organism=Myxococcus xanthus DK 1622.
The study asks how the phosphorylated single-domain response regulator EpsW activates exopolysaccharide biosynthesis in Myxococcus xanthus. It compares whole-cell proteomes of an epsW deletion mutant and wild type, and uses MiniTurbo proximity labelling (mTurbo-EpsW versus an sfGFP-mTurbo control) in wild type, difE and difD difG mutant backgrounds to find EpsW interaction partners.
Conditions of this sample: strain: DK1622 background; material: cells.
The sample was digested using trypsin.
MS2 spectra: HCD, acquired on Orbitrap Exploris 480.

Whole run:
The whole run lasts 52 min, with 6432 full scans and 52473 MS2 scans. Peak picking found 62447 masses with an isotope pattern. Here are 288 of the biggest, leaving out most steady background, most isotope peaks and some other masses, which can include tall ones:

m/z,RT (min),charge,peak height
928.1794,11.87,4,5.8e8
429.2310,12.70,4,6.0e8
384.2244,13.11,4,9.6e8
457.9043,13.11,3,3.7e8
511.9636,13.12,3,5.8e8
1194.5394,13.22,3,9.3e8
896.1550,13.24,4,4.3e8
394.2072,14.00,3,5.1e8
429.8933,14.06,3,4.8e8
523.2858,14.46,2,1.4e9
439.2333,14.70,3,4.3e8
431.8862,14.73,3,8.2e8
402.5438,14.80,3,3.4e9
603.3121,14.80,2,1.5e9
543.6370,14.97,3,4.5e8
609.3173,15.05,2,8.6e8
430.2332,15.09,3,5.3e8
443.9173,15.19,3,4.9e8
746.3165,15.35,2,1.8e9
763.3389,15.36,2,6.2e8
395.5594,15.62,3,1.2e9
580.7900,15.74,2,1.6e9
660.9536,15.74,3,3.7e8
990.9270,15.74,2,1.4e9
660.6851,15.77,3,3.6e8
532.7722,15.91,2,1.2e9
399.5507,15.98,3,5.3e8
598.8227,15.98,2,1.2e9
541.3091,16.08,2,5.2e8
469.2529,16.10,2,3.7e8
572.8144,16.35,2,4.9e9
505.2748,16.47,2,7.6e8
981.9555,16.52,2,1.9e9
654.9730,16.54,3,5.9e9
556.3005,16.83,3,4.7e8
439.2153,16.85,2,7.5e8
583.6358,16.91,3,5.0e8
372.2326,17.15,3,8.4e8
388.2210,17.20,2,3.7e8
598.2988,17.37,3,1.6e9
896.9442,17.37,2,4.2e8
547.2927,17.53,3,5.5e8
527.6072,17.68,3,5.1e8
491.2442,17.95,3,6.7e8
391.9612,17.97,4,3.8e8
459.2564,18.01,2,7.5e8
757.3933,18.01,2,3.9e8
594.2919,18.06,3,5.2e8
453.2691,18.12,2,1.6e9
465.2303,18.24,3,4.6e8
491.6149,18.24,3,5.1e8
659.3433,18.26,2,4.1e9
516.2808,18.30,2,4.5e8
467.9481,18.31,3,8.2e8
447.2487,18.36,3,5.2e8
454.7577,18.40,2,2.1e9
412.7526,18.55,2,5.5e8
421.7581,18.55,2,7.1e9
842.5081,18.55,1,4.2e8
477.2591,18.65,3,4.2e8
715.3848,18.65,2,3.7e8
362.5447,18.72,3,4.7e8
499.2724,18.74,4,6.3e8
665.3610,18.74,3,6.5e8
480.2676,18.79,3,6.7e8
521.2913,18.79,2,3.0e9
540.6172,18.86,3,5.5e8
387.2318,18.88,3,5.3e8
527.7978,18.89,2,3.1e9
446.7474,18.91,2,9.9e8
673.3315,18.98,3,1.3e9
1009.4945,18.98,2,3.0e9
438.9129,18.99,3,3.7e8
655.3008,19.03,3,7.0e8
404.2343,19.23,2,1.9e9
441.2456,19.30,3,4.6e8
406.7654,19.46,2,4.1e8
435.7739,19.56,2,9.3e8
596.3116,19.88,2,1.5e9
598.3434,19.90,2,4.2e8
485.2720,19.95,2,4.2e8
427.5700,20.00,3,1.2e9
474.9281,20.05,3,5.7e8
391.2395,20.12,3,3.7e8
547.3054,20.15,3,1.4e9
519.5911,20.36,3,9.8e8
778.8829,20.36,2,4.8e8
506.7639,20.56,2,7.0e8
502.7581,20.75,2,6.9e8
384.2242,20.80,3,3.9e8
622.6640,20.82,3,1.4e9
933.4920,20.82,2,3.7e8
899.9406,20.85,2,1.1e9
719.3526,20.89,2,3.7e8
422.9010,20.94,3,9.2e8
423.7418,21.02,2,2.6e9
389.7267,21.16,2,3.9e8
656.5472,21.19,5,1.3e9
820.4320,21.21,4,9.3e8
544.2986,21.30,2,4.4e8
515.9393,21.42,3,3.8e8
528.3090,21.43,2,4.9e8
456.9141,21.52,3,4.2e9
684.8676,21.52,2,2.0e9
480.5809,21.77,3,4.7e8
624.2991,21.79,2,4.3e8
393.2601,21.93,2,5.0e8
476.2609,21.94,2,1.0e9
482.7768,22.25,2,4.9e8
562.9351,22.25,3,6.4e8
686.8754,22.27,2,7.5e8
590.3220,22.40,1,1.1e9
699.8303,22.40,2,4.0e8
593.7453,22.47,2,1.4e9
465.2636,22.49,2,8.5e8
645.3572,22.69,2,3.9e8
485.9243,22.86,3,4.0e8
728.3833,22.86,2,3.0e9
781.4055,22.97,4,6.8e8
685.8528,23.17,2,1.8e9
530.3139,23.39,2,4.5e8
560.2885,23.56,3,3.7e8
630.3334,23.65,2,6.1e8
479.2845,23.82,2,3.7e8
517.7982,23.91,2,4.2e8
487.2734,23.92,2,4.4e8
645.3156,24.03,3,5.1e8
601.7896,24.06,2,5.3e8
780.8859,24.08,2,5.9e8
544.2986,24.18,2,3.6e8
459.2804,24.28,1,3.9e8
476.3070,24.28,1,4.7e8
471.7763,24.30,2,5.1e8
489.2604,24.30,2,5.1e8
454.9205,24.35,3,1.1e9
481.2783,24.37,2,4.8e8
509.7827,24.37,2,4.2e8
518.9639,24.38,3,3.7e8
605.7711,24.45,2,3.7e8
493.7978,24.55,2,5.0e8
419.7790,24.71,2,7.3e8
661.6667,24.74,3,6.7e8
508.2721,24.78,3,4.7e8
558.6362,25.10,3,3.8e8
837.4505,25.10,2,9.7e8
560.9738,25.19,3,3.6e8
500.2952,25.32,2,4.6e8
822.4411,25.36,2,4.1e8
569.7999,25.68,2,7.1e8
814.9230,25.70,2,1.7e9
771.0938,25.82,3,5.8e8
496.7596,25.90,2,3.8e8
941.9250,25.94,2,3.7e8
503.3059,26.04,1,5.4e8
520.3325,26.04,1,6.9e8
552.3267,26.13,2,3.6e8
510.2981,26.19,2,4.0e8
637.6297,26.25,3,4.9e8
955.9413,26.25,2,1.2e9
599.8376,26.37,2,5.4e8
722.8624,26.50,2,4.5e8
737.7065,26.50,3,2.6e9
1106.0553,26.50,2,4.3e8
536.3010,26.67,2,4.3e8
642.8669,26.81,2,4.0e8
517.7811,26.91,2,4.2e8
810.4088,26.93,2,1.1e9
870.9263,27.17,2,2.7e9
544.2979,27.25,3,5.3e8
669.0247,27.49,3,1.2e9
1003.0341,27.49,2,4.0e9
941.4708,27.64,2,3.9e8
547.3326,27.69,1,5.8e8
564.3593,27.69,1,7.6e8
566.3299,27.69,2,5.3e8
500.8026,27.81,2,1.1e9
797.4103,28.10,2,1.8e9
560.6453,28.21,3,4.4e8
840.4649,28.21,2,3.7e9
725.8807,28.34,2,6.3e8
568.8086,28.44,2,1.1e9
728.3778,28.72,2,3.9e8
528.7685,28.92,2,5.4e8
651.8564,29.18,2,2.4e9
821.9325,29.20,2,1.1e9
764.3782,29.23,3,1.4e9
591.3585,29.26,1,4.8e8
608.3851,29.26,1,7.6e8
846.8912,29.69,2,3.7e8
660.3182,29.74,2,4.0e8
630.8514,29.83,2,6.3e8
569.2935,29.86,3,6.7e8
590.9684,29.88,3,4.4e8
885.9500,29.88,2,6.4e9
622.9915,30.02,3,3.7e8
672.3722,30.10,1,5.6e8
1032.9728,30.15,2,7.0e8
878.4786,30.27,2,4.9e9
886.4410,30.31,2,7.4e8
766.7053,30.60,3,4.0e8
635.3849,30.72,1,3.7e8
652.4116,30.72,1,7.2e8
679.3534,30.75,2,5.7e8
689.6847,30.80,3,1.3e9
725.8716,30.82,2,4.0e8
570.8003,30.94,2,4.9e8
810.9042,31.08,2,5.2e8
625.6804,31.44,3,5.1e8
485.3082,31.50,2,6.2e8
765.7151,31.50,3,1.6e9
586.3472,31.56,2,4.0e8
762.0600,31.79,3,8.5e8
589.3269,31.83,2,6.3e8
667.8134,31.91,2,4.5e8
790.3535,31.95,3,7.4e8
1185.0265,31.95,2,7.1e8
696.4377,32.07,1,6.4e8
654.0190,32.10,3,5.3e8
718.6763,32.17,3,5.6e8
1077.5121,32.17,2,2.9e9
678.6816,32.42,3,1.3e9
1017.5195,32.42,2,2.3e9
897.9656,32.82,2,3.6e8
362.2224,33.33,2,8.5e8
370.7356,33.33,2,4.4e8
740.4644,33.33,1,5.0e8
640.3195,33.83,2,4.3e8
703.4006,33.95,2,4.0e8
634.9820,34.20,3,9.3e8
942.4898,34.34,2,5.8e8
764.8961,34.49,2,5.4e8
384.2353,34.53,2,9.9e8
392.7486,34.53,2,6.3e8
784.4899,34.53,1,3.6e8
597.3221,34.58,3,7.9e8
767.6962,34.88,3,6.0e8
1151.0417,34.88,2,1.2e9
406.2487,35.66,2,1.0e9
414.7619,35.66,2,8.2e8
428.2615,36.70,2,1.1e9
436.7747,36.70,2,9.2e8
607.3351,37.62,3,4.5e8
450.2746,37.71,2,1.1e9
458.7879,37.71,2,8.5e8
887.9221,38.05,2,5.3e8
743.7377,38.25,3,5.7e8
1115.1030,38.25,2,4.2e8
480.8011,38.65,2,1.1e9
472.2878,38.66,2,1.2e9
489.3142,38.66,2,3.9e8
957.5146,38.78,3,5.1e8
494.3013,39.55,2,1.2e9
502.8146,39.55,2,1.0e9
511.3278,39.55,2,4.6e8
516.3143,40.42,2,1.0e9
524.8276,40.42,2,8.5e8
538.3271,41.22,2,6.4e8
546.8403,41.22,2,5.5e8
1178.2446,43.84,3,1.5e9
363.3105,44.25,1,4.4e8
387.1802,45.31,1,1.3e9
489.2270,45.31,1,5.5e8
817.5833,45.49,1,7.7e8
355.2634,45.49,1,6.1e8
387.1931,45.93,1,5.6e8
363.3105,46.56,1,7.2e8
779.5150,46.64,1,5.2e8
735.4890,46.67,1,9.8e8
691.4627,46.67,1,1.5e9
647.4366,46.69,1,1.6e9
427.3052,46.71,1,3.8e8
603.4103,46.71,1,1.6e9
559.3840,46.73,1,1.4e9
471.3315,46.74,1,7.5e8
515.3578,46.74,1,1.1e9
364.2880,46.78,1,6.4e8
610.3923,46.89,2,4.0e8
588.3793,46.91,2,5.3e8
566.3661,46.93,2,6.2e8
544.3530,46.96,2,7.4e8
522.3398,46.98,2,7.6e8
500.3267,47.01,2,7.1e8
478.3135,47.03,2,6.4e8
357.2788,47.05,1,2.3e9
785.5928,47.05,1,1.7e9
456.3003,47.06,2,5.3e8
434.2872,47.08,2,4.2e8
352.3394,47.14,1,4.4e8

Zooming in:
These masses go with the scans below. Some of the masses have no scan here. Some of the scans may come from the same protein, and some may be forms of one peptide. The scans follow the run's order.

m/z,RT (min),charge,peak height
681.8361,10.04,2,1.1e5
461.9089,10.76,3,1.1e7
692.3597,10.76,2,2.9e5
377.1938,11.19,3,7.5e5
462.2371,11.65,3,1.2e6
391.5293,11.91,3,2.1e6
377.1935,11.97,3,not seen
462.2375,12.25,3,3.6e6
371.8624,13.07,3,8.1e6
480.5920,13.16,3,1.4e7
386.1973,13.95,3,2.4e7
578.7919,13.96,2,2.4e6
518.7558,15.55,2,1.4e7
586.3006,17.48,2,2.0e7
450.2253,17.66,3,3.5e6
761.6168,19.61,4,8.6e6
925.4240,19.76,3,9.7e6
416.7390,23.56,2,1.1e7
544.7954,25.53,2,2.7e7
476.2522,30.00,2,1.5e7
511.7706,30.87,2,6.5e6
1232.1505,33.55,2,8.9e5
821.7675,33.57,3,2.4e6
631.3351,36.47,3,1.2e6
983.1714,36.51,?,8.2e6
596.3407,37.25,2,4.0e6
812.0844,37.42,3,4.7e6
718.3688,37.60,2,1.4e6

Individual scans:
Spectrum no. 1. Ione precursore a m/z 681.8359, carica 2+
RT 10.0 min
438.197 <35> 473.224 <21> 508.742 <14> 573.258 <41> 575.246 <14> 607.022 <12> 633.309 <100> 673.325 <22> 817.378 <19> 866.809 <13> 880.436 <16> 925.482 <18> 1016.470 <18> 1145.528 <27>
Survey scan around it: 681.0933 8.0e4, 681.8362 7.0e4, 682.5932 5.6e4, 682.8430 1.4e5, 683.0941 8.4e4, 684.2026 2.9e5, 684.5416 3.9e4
Best candidate: PPQDHIEQAEAK [very strong]
Fragment matches:
438.20,b4
473.22,b8++
508.74,b9++
573.26,b10++
575.25,b5
633.31,y11++
673.33,parent-NH3++
817.38,b7
925.48,y8
1016.47,b9
1145.53,b10

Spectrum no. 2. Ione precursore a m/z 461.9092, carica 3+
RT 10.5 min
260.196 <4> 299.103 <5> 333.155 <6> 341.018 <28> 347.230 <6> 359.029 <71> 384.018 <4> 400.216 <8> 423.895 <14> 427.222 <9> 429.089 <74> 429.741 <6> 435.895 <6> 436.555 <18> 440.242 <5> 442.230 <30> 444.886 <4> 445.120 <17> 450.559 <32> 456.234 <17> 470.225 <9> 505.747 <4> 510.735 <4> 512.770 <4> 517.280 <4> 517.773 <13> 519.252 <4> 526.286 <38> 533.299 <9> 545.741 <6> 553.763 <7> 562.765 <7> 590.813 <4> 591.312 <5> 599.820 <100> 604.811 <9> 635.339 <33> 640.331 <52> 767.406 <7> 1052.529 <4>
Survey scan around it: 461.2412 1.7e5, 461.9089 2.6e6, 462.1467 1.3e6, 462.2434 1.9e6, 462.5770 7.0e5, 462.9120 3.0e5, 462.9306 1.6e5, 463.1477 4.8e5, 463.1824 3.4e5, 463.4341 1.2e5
Best candidate: NAFQRPHGESIK [very strong]
Fragment matches:
260.20,y2
333.16,b3
347.23,y3
400.22,y10+++
423.90,y11+++
456.23,parent-NH3+++
510.74,b9-NH3++
517.28,y9-H2O++
517.77,y9-NH3++
519.25,b9++
526.29,y9++
533.30,y5
553.76,b10-H2O++
562.77,b10++
590.81,y10-H2O++
591.31,y10-NH3++
599.82,y10++
635.34,y11++
767.41,y7

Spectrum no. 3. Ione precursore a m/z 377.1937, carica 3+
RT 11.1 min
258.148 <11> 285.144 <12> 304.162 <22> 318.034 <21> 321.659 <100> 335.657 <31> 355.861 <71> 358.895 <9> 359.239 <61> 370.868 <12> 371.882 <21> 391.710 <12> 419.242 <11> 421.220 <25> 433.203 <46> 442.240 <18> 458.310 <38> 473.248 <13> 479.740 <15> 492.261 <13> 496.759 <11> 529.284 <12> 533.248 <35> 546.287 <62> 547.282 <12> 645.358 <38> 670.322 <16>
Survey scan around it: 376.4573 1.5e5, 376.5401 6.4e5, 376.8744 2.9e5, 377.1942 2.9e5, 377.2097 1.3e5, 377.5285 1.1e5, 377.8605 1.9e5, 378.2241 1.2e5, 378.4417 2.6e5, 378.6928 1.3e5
Best candidate: M[Oxidation]VTHVIEER [very strong]
Fragment matches:
304.16,y2
355.86,parent-CH4SO+++
391.71,y6++
421.22,b4-CH4SO
433.20,y3
442.24,y7++
546.29,y4
645.36,y5

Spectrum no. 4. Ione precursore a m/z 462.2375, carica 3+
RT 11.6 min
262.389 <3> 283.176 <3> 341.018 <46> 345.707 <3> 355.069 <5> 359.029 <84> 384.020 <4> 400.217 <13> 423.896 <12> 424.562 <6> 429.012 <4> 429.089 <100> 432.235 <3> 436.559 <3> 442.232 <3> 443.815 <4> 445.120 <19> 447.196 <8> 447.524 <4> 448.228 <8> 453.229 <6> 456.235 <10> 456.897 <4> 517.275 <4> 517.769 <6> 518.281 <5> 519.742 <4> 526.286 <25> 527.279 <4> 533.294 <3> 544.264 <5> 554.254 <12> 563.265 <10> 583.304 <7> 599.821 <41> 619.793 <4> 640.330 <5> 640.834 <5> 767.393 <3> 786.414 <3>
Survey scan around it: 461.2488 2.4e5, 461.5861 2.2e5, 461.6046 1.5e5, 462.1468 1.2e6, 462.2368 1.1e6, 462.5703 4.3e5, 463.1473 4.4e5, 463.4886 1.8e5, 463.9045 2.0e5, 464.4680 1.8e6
Against scan 2, the neutral mass is about 0.98 Da heavier. Shared peaks include scan 2's y5, y9++, y10++, y10+++ and y11+++. Shifted by that mass, divided by the ion's charge: that scan's b9++ to 519.74.
Best candidate: N[Deamidated]AFQRPHGESIK [strong]
Fragment matches:
400.22,y10+++
423.90,y11+++
432.24,int FQR
456.24,parent-H2O+++
517.77,y9-NH3++
519.74,b9++
526.29,y9++
533.29,y5
554.25,b10-H2O++
599.82,y10++

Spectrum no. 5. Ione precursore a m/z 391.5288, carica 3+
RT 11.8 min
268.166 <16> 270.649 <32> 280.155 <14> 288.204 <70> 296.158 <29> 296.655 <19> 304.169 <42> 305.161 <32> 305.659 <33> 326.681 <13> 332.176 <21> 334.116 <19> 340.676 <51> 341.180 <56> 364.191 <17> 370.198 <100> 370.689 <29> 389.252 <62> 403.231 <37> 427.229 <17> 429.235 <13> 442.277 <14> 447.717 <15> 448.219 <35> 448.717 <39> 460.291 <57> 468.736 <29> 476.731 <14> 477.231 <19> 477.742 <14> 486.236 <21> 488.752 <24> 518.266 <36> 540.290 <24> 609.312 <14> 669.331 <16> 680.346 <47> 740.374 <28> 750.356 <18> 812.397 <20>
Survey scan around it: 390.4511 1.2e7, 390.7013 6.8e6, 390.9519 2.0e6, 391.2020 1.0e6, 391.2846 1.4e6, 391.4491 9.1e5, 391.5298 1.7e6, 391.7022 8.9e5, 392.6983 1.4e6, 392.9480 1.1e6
Best candidate: M[Oxidation]ATLAEHVER [very strong]
Fragment matches:
270.65,y4++
370.20,parent-CH4SO+++
370.69,y6++
403.23,y3
427.23,y7++
486.24,b5-H2O
540.29,y4
669.33,y5
740.37,y6
Probable second peptide in the scan: VRHDTAMTGEATLR, 4+, precursor 390.20. Ions: y2 288.20, y3 389.25, y4 460.29, b5 609.31, b6 680.35

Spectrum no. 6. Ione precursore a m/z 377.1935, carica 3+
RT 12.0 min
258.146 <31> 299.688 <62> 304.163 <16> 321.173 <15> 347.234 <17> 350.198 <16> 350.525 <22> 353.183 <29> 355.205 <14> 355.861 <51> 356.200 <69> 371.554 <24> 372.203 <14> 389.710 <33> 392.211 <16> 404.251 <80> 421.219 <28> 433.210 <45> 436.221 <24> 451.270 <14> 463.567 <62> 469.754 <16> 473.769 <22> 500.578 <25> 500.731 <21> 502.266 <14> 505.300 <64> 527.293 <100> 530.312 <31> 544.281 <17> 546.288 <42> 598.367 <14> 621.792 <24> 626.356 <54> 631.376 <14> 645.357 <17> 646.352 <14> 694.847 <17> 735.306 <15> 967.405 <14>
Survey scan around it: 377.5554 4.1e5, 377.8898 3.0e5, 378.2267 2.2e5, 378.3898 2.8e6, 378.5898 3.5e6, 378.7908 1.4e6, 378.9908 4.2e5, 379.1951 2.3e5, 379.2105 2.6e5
The same precursor as scan 3. Recurring here: that scan's y2, y3, y4 and y5.
Best candidate: M[Oxidation]VTHVIEER [strong]
Fragment matches:
304.16,y2
355.86,parent-CH4SO+++
421.22,b4-CH4SO
433.21,y3
546.29,y4
645.36,y5

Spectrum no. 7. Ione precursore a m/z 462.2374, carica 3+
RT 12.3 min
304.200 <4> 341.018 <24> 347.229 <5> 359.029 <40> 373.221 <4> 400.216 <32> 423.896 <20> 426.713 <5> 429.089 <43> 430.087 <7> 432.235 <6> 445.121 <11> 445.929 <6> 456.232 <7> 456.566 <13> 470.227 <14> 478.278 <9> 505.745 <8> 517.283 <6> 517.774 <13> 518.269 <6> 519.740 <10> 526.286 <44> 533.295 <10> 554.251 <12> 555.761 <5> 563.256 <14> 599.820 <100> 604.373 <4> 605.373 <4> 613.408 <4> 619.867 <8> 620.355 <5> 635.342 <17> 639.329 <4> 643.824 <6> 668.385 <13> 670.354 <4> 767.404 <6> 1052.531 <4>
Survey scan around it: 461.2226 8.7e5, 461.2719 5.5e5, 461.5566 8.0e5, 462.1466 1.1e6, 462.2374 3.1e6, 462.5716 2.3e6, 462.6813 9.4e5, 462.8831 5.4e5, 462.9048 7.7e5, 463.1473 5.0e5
Same precursor as scan 4. Recurring here: that scan's b9++, y5, y9++, y10++, y10+++ and y11+++.
Best candidate: N[Deamidated]AFQRPHGESIK [very strong]
Fragment matches:
347.23,y3
400.22,y10+++
423.90,y11+++
426.71,b7++
432.24,int FQR
456.23,parent-H2O+++
456.57,parent-NH3+++
517.28,y9-H2O++
517.77,y9-NH3++
519.74,b9++
526.29,y9++
533.30,y5
554.25,b10-H2O++
563.26,b10++
599.82,y10++
635.34,y11++
670.35,y6
767.40,y7

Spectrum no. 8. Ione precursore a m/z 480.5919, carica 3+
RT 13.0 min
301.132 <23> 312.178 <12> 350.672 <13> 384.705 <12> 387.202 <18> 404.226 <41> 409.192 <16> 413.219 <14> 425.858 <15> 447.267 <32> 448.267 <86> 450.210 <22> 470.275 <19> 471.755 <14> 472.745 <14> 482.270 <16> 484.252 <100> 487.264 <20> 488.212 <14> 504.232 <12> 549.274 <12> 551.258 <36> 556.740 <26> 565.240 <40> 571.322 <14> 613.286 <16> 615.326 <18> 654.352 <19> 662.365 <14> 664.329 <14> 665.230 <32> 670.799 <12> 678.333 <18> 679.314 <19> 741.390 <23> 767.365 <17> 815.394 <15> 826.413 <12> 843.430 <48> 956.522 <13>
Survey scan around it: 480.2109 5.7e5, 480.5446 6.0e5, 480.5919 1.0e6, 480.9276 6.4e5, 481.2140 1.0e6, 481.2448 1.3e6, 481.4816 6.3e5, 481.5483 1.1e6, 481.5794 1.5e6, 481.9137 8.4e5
Best candidate: RLAETQSGLPPDR [very strong]
Fragment matches:
384.71,b7-H2O++
387.20,y3
413.22,b8-H2O++
470.28,b4
484.25,y4
571.32,b5
654.35,y6
741.39,y7
826.41,b8-NH3
843.43,b8
956.52,b9

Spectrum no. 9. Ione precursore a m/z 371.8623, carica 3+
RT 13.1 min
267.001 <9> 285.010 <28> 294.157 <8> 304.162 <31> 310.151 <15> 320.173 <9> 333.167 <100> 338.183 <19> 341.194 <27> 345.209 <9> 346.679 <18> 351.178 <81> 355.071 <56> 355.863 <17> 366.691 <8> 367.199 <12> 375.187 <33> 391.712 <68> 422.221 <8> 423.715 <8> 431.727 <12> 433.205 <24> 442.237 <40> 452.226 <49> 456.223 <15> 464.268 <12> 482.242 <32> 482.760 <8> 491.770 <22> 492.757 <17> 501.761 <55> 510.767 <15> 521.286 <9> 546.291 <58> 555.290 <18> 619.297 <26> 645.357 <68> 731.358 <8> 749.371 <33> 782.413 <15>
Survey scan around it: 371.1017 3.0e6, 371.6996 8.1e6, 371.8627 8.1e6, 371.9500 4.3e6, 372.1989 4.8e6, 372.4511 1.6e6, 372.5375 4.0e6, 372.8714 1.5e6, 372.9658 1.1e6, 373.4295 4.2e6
Compared with scan 6, the neutral mass is about 15.99 Da lighter. The peaks in common include that scan's y2, y3, y4 and y5.
Best candidate: MVTHVIEER [very strong]
Fragment matches:
304.16,y2
320.17,int VTH-H2O
338.18,int VTH
341.19,b6++
391.71,y6++
433.21,y3
442.24,y7++
482.76,y8-H2O++
491.77,y8++
546.29,y4
645.36,y5
782.41,y6

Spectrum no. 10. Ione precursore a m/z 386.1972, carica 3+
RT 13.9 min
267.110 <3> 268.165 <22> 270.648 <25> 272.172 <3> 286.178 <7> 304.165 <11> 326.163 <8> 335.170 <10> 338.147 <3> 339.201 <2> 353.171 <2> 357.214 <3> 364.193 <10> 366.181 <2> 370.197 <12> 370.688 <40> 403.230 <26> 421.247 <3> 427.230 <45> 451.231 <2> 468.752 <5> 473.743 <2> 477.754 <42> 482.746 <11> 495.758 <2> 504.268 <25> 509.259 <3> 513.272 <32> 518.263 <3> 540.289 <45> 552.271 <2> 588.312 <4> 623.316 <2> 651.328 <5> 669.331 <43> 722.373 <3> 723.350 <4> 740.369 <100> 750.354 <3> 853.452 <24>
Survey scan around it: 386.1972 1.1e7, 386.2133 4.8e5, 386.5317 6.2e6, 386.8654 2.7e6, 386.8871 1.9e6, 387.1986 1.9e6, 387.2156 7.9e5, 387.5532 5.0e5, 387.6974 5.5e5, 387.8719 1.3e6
Relative to scan 5, the neutral mass is about 15.99 Da lighter. Recurring here: that scan's y3, y4, y4++, y5, y6, y6++ and y7++.
Best candidate: MATLAEHVER [very strong]
Fragment matches:
267.11,int EH
268.17,int ATL-H2O
270.65,y4++
286.18,int ATL
304.17,y2
326.16,y5-H2O++
335.17,y5++
338.15,int AEH
357.21,int ATLA
370.69,y6++
403.23,y3
427.23,y7++
451.23,int LAEH
468.75,y8-H2O++
477.75,y8++
504.27,y9-H2O++
513.27,y9++
540.29,y4
669.33,y5
740.37,y6
853.45,y7

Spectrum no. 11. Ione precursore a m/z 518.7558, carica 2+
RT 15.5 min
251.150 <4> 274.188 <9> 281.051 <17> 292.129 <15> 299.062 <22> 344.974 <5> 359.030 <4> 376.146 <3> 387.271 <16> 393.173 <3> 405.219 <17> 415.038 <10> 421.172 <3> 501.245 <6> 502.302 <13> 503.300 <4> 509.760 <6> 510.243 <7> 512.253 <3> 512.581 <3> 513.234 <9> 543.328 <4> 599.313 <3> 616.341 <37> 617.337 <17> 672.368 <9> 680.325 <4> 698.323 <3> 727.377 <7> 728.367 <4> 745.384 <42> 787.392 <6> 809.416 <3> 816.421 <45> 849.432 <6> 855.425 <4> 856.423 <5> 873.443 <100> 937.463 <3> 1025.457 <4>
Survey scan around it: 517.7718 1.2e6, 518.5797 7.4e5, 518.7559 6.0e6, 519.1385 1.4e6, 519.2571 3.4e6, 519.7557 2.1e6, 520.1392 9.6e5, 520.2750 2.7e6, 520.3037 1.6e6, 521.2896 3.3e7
Best candidate: YGAENDLVR [very strong]
Fragment matches:
274.19,y2
292.13,b3
387.27,y3
421.17,b4
502.30,y4
510.24,parent-NH3++
599.31,y5-NH3
616.34,y5
727.38,y6-H2O
745.38,y6
816.42,y7
855.43,y8-H2O
856.42,y8-NH3
873.44,y8

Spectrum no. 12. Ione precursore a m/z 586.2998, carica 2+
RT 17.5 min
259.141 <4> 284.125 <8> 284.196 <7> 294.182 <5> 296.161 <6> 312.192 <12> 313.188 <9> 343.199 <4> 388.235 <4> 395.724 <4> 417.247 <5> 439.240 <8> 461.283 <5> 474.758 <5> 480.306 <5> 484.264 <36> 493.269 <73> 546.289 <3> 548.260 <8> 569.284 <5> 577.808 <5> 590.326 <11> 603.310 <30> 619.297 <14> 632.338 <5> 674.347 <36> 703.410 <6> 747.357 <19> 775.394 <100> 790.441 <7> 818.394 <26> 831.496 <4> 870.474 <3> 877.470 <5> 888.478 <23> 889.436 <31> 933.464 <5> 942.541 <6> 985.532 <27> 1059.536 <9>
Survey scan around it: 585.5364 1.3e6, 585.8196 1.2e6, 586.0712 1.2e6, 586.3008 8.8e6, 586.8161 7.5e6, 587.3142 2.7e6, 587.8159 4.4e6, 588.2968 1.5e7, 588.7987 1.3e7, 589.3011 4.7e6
Best candidate: GEPLTAGEIER [very strong]
Fragment matches:
284.13,b3
294.18,int PLT-H2O
312.19,int PLT
343.20,int LTAG
417.25,y3
484.26,y9-H2O++
493.27,y9++
546.29,y4
603.31,y5
674.35,y6
775.39,y7
870.47,y8-H2O
888.48,y8
985.53,y9

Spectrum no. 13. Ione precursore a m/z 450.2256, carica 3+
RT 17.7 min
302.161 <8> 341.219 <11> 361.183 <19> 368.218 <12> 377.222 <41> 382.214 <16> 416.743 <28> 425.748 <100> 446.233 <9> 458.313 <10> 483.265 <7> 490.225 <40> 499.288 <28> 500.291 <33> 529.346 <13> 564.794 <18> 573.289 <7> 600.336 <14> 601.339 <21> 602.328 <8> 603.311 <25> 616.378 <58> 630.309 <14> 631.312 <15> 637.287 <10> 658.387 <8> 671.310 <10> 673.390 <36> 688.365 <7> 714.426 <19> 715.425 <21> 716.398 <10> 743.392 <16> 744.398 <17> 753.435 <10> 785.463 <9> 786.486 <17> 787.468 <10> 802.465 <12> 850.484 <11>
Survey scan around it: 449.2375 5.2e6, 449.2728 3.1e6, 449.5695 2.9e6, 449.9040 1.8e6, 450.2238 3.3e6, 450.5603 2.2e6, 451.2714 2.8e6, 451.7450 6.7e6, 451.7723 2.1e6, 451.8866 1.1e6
Best candidate: GYYDPHSAIAVR [very strong]
Fragment matches:
368.22,y7-H2O++
377.22,y7++
416.74,y8-H2O++
425.75,y8++
458.31,y4
483.27,y9++
529.35,y5
564.79,y10++
616.38,y6
753.44,y7
850.48,y8

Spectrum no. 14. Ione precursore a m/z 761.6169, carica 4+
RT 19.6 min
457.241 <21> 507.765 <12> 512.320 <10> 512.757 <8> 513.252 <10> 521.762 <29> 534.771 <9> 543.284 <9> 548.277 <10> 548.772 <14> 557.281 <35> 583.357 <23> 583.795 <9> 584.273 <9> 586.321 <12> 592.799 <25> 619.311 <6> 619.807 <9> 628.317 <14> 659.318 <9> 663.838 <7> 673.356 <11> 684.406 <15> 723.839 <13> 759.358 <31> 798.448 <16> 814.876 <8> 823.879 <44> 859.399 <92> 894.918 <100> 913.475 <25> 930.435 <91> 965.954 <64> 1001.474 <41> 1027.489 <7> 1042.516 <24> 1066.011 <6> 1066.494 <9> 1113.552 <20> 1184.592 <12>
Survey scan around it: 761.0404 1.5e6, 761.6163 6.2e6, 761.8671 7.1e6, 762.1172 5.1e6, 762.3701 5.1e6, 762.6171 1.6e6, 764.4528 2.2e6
Best candidate: LRELATNDEAAAAAEAEERETESPAAEAK [very strong]
Fragment matches:
457.24,b8++
512.32,b4
512.76,b9-H2O++
513.25,b9-NH3++
521.76,b9++
548.28,b10-H2O++
548.77,b10-NH3++
557.28,b10++
583.36,b5
583.80,b11-H2O++
586.32,y6
592.80,b11++
619.31,b12-H2O++
619.81,b12-NH3++
628.32,b12++
659.32,y12++
663.84,b13++
673.36,y7
684.41,b6
723.84,y13++
759.36,y14++
798.45,b7
814.88,y15-H2O++
823.88,y15++
859.40,y16++
894.92,y17++
913.48,b8
930.44,y18++
965.95,y19++
1001.47,y20++
1042.52,b9
1113.55,b10
1184.59,b11

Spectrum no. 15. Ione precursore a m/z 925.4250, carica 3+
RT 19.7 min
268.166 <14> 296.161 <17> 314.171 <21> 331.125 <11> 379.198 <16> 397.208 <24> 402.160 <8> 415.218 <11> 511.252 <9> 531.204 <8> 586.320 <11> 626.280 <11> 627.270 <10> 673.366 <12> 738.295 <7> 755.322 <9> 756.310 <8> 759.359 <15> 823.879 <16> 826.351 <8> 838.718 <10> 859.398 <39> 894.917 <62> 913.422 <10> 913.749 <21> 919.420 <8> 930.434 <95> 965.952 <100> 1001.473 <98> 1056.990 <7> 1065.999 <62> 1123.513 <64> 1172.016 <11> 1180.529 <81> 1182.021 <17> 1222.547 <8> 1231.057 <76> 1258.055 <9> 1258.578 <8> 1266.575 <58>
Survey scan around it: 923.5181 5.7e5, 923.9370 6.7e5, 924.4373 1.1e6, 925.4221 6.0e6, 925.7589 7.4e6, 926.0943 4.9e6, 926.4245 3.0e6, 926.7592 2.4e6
Relative to scan 14, this peptide measures about 269.19 Da lighter. Recurring here: that scan's y6, y14++, y15++, y16++, y17++, y18++, y19++ and y20++. Moved by the same mass: that scan's b5 to 314.17 (b3 here), b6 to 415.22 (b4 here).
Best candidate: ELATNDEAAAAAEAEERETESPAAEAK [very strong]
Fragment matches:
296.16,b3-H2O
314.17,b3
331.13,int TND
397.21,b4-H2O
402.16,int ATND
415.22,b4
511.25,b5-H2O
586.32,y6
626.28,b6-H2O
755.32,b7-H2O
756.31,b7-NH3
759.36,y14++
823.88,y15++
826.35,b8-H2O
859.40,y16++
894.92,y17++
919.42,parent-H2O+++
930.43,y18++
965.95,y19++
1001.47,y20++
1056.99,y21-H2O++
1066.00,y21++
1123.51,y22++
1172.02,y23-NH3++
1180.53,y23++
1222.55,y24-NH3++
1231.06,y24++
1258.06,y25-NH3++
1266.58,y25++

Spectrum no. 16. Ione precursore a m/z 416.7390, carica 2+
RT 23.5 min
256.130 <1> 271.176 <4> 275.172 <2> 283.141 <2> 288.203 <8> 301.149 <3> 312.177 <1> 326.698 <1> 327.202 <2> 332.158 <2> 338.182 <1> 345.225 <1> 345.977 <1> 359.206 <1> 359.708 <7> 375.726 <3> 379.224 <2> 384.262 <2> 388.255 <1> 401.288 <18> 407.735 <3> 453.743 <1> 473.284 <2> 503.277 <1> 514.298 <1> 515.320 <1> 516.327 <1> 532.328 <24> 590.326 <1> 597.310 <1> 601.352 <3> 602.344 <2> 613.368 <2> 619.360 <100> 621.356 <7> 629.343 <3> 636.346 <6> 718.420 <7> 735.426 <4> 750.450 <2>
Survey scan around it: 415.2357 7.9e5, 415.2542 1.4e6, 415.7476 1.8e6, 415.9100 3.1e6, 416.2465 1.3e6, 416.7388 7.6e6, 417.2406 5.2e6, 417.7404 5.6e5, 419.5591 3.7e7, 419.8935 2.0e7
Best candidate: GGVSMLLR [very strong]
Fragment matches:
271.18,y2-NH3
283.14,b4-H2O
288.20,y2
301.15,b4
379.22,y7-H2O++
384.26,y3-NH3
401.29,y3
407.74,parent-H2O++
532.33,y4
601.35,y5-H2O
619.36,y5

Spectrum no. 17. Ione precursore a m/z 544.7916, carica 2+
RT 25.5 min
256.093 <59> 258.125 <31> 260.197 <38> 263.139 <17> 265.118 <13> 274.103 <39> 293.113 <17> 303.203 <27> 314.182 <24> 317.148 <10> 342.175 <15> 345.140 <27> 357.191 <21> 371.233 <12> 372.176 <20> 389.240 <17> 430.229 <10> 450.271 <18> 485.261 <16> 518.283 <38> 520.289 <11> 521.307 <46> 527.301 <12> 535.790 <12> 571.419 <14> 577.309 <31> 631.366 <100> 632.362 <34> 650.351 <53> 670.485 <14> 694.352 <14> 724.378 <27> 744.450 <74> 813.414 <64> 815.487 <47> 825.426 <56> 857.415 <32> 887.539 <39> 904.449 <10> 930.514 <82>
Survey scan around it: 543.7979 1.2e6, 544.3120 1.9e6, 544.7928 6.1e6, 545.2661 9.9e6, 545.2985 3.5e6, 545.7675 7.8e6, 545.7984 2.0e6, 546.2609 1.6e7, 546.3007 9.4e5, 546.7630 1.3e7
Best candidate: GTDALLEEIK [strong]
Fragment matches:
256.09,b3-H2O
260.20,y2
274.10,b3
317.15,a4
345.14,b4
372.18,int LEE
389.24,y3
485.26,int LLEE
518.28,y4
535.79,parent-H2O++
631.37,y5
744.45,y6
815.49,y7
930.51,y8
Probable second peptide in the scan: VYTFGPTFR, 2+, precursor 544.28. Ions: b2 263.14, y4 520.29, y5 577.31, y6 724.38, y7 825.43

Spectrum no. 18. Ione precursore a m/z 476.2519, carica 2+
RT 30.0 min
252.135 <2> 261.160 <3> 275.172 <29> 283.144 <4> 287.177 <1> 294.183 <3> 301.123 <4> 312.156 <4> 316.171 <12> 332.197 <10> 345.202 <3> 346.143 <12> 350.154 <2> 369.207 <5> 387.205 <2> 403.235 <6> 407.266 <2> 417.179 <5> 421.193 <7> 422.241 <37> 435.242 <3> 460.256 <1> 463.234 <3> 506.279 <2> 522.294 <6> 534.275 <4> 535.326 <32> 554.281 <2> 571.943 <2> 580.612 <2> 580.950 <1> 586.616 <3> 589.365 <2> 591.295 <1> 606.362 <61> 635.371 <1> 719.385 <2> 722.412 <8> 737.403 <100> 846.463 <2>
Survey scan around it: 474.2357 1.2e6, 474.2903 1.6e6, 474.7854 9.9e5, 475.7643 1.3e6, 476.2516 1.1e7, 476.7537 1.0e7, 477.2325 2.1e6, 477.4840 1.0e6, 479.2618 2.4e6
Best candidate: DVMAIFAGK [very strong]
Fragment matches:
261.16,int IF
275.17,y3
316.17,int MAI
332.20,int AIF
346.14,b3
369.21,y7++
403.24,int AIFA
417.18,b4
422.24,y4
535.33,y5
606.36,y6
737.40,y7

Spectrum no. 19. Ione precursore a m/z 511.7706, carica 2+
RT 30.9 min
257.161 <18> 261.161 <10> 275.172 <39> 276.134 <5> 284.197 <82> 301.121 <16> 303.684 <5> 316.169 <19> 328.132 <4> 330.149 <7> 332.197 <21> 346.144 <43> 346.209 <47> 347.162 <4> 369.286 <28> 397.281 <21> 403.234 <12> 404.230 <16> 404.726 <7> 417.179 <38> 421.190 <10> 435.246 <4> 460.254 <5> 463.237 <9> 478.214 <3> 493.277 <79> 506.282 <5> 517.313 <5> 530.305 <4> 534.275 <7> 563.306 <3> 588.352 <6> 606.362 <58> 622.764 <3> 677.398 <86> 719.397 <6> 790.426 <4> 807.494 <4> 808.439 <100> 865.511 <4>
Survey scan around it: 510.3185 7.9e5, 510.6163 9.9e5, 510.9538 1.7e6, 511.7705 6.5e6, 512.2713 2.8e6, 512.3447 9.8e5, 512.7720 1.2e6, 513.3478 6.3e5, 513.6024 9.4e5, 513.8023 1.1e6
Relative to scan 18, the neutral mass is about 71.04 Da heavier. The peaks in common include that scan's b3 and b4. Moved by the same mass: scan 18's y3 to 346.21 (y4 here), y4 to 493.28 (y5 here), y5 to 606.36 (y6 here), y6 to 677.40 (y7 here), y7 to 808.44 (y8 here).
Best candidate: DVMAIFAGKA [very strong]
Fragment matches:
257.16,y3-H2O
261.16,int IF
275.17,y3
276.13,int FAG
303.68,y6++
316.17,int MAI
328.13,b3-H2O
332.20,int AIF
346.14,b3
346.21,y4
403.23,int AIFA
404.23,int FAGK
404.73,y8++
417.18,b4
463.24,int MAIF
493.28,y5
606.36,y6
677.40,y7
808.44,y8

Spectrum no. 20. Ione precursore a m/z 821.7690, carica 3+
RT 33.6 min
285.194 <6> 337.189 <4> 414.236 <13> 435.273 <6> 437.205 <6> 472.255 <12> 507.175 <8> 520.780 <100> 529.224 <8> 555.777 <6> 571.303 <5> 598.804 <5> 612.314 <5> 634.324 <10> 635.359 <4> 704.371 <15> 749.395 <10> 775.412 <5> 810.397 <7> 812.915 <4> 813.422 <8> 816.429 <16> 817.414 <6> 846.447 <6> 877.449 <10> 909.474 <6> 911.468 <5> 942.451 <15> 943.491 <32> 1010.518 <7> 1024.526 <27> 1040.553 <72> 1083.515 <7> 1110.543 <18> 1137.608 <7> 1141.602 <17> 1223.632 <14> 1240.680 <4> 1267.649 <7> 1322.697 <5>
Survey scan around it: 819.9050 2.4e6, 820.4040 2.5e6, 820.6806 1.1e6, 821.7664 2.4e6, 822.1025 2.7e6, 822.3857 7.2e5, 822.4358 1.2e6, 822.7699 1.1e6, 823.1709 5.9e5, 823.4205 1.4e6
Best candidate: AAGLTPSSGAEPALVTPPAAPGDFLR [strong]
Fragment matches:
337.19,int PPAA
414.24,b5
435.27,y3
472.26,y9++
520.78,y10++
529.22,int PSSGAE
571.30,y11++
704.37,y6
775.41,y7
813.42,b10
846.45,y8
942.45,b11
943.49,y9
1040.55,y10
1110.54,b13
1141.60,y11
1223.63,b14
1240.68,y12
1322.70,b15

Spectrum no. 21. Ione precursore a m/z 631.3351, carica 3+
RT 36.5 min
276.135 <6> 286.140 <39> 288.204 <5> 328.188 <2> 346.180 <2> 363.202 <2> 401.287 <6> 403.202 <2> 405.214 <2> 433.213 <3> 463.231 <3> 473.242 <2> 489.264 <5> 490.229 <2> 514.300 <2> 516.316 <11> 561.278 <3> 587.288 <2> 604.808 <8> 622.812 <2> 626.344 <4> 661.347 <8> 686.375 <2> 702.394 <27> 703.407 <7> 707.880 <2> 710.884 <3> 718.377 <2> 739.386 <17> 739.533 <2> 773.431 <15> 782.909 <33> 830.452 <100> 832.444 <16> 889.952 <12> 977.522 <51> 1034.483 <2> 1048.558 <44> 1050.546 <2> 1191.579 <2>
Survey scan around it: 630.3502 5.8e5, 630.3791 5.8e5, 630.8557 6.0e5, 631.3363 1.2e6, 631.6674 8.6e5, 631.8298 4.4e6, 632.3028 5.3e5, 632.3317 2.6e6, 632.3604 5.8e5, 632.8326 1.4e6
Best candidate: LDVSGVLSVFRDEATGAR [strong]
Fragment matches:
328.19,b3
561.28,y10++
587.29,y6-NH3
604.81,y11++
661.35,y12++
710.88,y13++
739.39,y14++
782.91,y15++
832.44,y16++
889.95,y17++
1191.58,y11-NH3

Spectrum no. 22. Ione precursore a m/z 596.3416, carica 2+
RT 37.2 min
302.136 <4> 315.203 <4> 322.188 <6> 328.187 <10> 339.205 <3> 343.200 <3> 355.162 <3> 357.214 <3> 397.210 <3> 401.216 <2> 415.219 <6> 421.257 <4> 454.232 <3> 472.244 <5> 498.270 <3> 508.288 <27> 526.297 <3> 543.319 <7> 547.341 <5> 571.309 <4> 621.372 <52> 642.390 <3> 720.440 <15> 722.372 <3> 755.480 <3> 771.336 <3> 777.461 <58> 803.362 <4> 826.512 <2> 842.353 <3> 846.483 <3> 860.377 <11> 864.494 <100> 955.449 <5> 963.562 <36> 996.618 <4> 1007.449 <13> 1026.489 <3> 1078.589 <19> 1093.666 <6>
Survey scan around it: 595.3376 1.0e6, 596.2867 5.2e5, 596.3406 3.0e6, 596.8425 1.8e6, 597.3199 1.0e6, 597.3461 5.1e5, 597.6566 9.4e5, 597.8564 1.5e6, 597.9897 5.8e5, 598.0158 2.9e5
Best candidate: LDVSGVLSVFR [very strong]
Fragment matches:
302.14,int DVS
322.19,y2
328.19,b3
343.20,int VSGV
357.21,int SGVL
397.21,b4-H2O
415.22,b4
421.26,y3
454.23,b5-H2O
472.24,b5
508.29,y4
571.31,b6
621.37,y5
720.44,y6
777.46,y7
846.48,y8-H2O
864.49,y8
963.56,y9
1078.59,y10

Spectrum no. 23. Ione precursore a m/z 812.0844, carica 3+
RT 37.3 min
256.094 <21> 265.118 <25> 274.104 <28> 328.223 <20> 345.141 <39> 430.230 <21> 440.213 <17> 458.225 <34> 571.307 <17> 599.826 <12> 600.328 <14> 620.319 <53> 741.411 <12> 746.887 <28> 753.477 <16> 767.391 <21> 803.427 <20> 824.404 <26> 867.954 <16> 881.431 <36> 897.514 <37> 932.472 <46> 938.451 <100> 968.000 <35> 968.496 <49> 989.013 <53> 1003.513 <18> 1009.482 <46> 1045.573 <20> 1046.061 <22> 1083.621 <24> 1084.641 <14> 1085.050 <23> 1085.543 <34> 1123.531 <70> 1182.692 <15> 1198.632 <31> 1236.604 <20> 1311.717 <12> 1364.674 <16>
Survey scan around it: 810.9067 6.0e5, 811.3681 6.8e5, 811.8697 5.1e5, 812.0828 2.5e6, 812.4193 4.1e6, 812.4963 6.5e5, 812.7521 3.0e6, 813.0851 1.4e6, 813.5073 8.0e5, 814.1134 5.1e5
Best candidate: GTDALLEEIKQINAGGGFGSIMGR [very strong]
Fragment matches:
256.09,b3-H2O
274.10,b3
345.14,b4
430.23,a5
440.21,b5-H2O
458.23,b5
571.31,b6
599.83,b11++
600.33,b11++ 13C
620.32,y6
746.89,y15++
767.39,y7
803.43,y16++
824.40,y8
867.95,y17++
881.43,y9
932.47,y18++
938.45,y10
989.01,y19++
1009.48,y11
1123.53,y12
1198.63,b11
1236.60,y13
1311.72,b12
1364.67,y14
Probable second peptide in the scan: TLLLVSVGSPPASLLR, 2+, precursor 811.99. Ions: b3 328.22, y9 897.51, y11 1083.62, y12 1182.69

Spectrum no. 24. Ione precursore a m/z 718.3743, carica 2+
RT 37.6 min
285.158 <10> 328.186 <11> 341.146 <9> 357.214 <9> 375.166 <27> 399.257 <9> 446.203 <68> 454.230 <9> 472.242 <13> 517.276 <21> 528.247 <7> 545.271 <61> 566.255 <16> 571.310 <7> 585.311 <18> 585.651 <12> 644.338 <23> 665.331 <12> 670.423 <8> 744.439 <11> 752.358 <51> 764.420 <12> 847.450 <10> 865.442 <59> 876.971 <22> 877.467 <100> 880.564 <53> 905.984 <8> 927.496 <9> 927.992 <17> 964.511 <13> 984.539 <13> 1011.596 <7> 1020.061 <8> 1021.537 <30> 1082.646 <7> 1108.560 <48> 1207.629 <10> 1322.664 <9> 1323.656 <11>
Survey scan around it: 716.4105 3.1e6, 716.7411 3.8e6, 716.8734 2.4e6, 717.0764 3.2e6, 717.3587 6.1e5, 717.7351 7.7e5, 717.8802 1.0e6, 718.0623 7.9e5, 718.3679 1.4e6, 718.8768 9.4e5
Relative to scan 22, this peptide measures about 244.07 Da heavier. Recurring here: that scan's b3, b5 and b6. Moved by the same mass: that scan's y2 to 566.26 (y4 here), y3 to 665.33 (y5 here), y4 to 752.36 (y6 here), y5 to 865.44 (y7 here), y6 to 964.51 (y8 here).
Best candidate: LDVSGVLSVFRDE [very strong]
Fragment matches:
328.19,b3
357.21,int SGVL
399.26,int VLSV
454.23,b5-H2O
472.24,b5
566.26,y4
571.31,b6
665.33,y5
752.36,y6
865.44,y7
964.51,y8
1021.54,y9
1108.56,y10
1207.63,y11
1322.66,y12
1323.66,y12 13C

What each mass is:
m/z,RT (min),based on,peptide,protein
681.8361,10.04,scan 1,PPQDHIEQAEAK,fructose-bisphosphate aldolase (Q1D5Z8)
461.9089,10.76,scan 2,NAFQRPHGESIK,fructose-bisphosphate aldolase (Q1D5Z8)
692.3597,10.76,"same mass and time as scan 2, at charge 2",NAFQRPHGESIK,fructose-bisphosphate aldolase (Q1D5Z8)
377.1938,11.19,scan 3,M[Oxidation]VTHVIEER,HTH-type transcriptional regulator (Q1D657)
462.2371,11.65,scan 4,N[Deamidated]AFQRPHGESIK,fructose-bisphosphate aldolase (Q1D5Z8)
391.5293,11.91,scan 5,M[Oxidation]ATLAEHVER,HTH-type transcriptional regulator (Q1D657)
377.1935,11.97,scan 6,M[Oxidation]VTHVIEER,HTH-type transcriptional regulator (Q1D657)
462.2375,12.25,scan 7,N[Deamidated]AFQRPHGESIK,fructose-bisphosphate aldolase (Q1D5Z8)
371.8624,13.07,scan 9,MVTHVIEER,HTH-type transcriptional regulator (Q1D657)
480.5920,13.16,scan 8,RLAETQSGLPPDR,HTH-type transcriptional regulator (Q1D657)
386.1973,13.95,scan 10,MATLAEHVER,HTH-type transcriptional regulator (Q1D657)
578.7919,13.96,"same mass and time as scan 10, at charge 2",MATLAEHVER,HTH-type transcriptional regulator (Q1D657)
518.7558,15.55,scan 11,YGAENDLVR,HTH-type transcriptional regulator (Q1D657)
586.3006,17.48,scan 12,GEPLTAGEIER,HTH-type transcriptional regulator (Q1D657)
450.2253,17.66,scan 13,GYYDPHSAIAVR,PUA domain-containing protein (Q1D792)
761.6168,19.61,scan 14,LRELATNDEAAAAAEAEERETESPAAEAK,Uncharacterized protein (Q1D1Y0)
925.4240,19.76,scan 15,ELATNDEAAAAAEAEERETESPAAEAK,Uncharacterized protein (Q1D1Y0)
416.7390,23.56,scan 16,GGVSMLLR,HTH-type transcriptional regulator (Q1D657)
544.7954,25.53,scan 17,GTDALLEEIK,fructose-bisphosphate aldolase (Q1D5Z8)
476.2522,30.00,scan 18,DVMAIFAGK,fructose-bisphosphate aldolase (Q1D5Z8)
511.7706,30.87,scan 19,DVMAIFAGKA,fructose-bisphosphate aldolase (Q1D5Z8)
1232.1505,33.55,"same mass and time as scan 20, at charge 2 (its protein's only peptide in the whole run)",AAGLTPSSGAEPALVTPPAAPGDFLR,Uncharacterized protein (Q1D8T5) (rests on one peptide)
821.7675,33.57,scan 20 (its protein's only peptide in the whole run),AAGLTPSSGAEPALVTPPAAPGDFLR,Uncharacterized protein (Q1D8T5) (rests on one peptide)
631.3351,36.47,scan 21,LDVSGVLSVFRDEATGAR,HTH-type transcriptional regulator (Q1D657)
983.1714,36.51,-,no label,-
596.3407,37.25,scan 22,LDVSGVLSVFR,HTH-type transcriptional regulator (Q1D657)
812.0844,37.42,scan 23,GTDALLEEIKQINAGGGFGSIMGR,fructose-bisphosphate aldolase (Q1D5Z8)
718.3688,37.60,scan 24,LDVSGVLSVFRDE,HTH-type transcriptional regulator (Q1D657)

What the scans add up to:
- Scans 1, 2, 4, 7, 17, 18, 19 and 23: 6 peptides of fructose-bisphosphate aldolase (MXAN_3743, Q1D5Z8). These scans cover residues 225-236, 276-311 and 315-324 of its 324 residues.
- Scans 3, 5, 6, 8, 9, 10, 11, 12, 16, 21, 22 and 24: 9 peptides of HTH-type transcriptional regulator (MXAN_3679, Q1D657). These scans cover residues 59-69, 76-83, 104-121, 138-150, 157-166 and 177-194 of its 198 residues.
- Scans 14 and 15: 2 peptides of Uncharacterized protein (MXAN_5190, Q1D1Y0). These scans cover residues 118-146 of its 160 residues.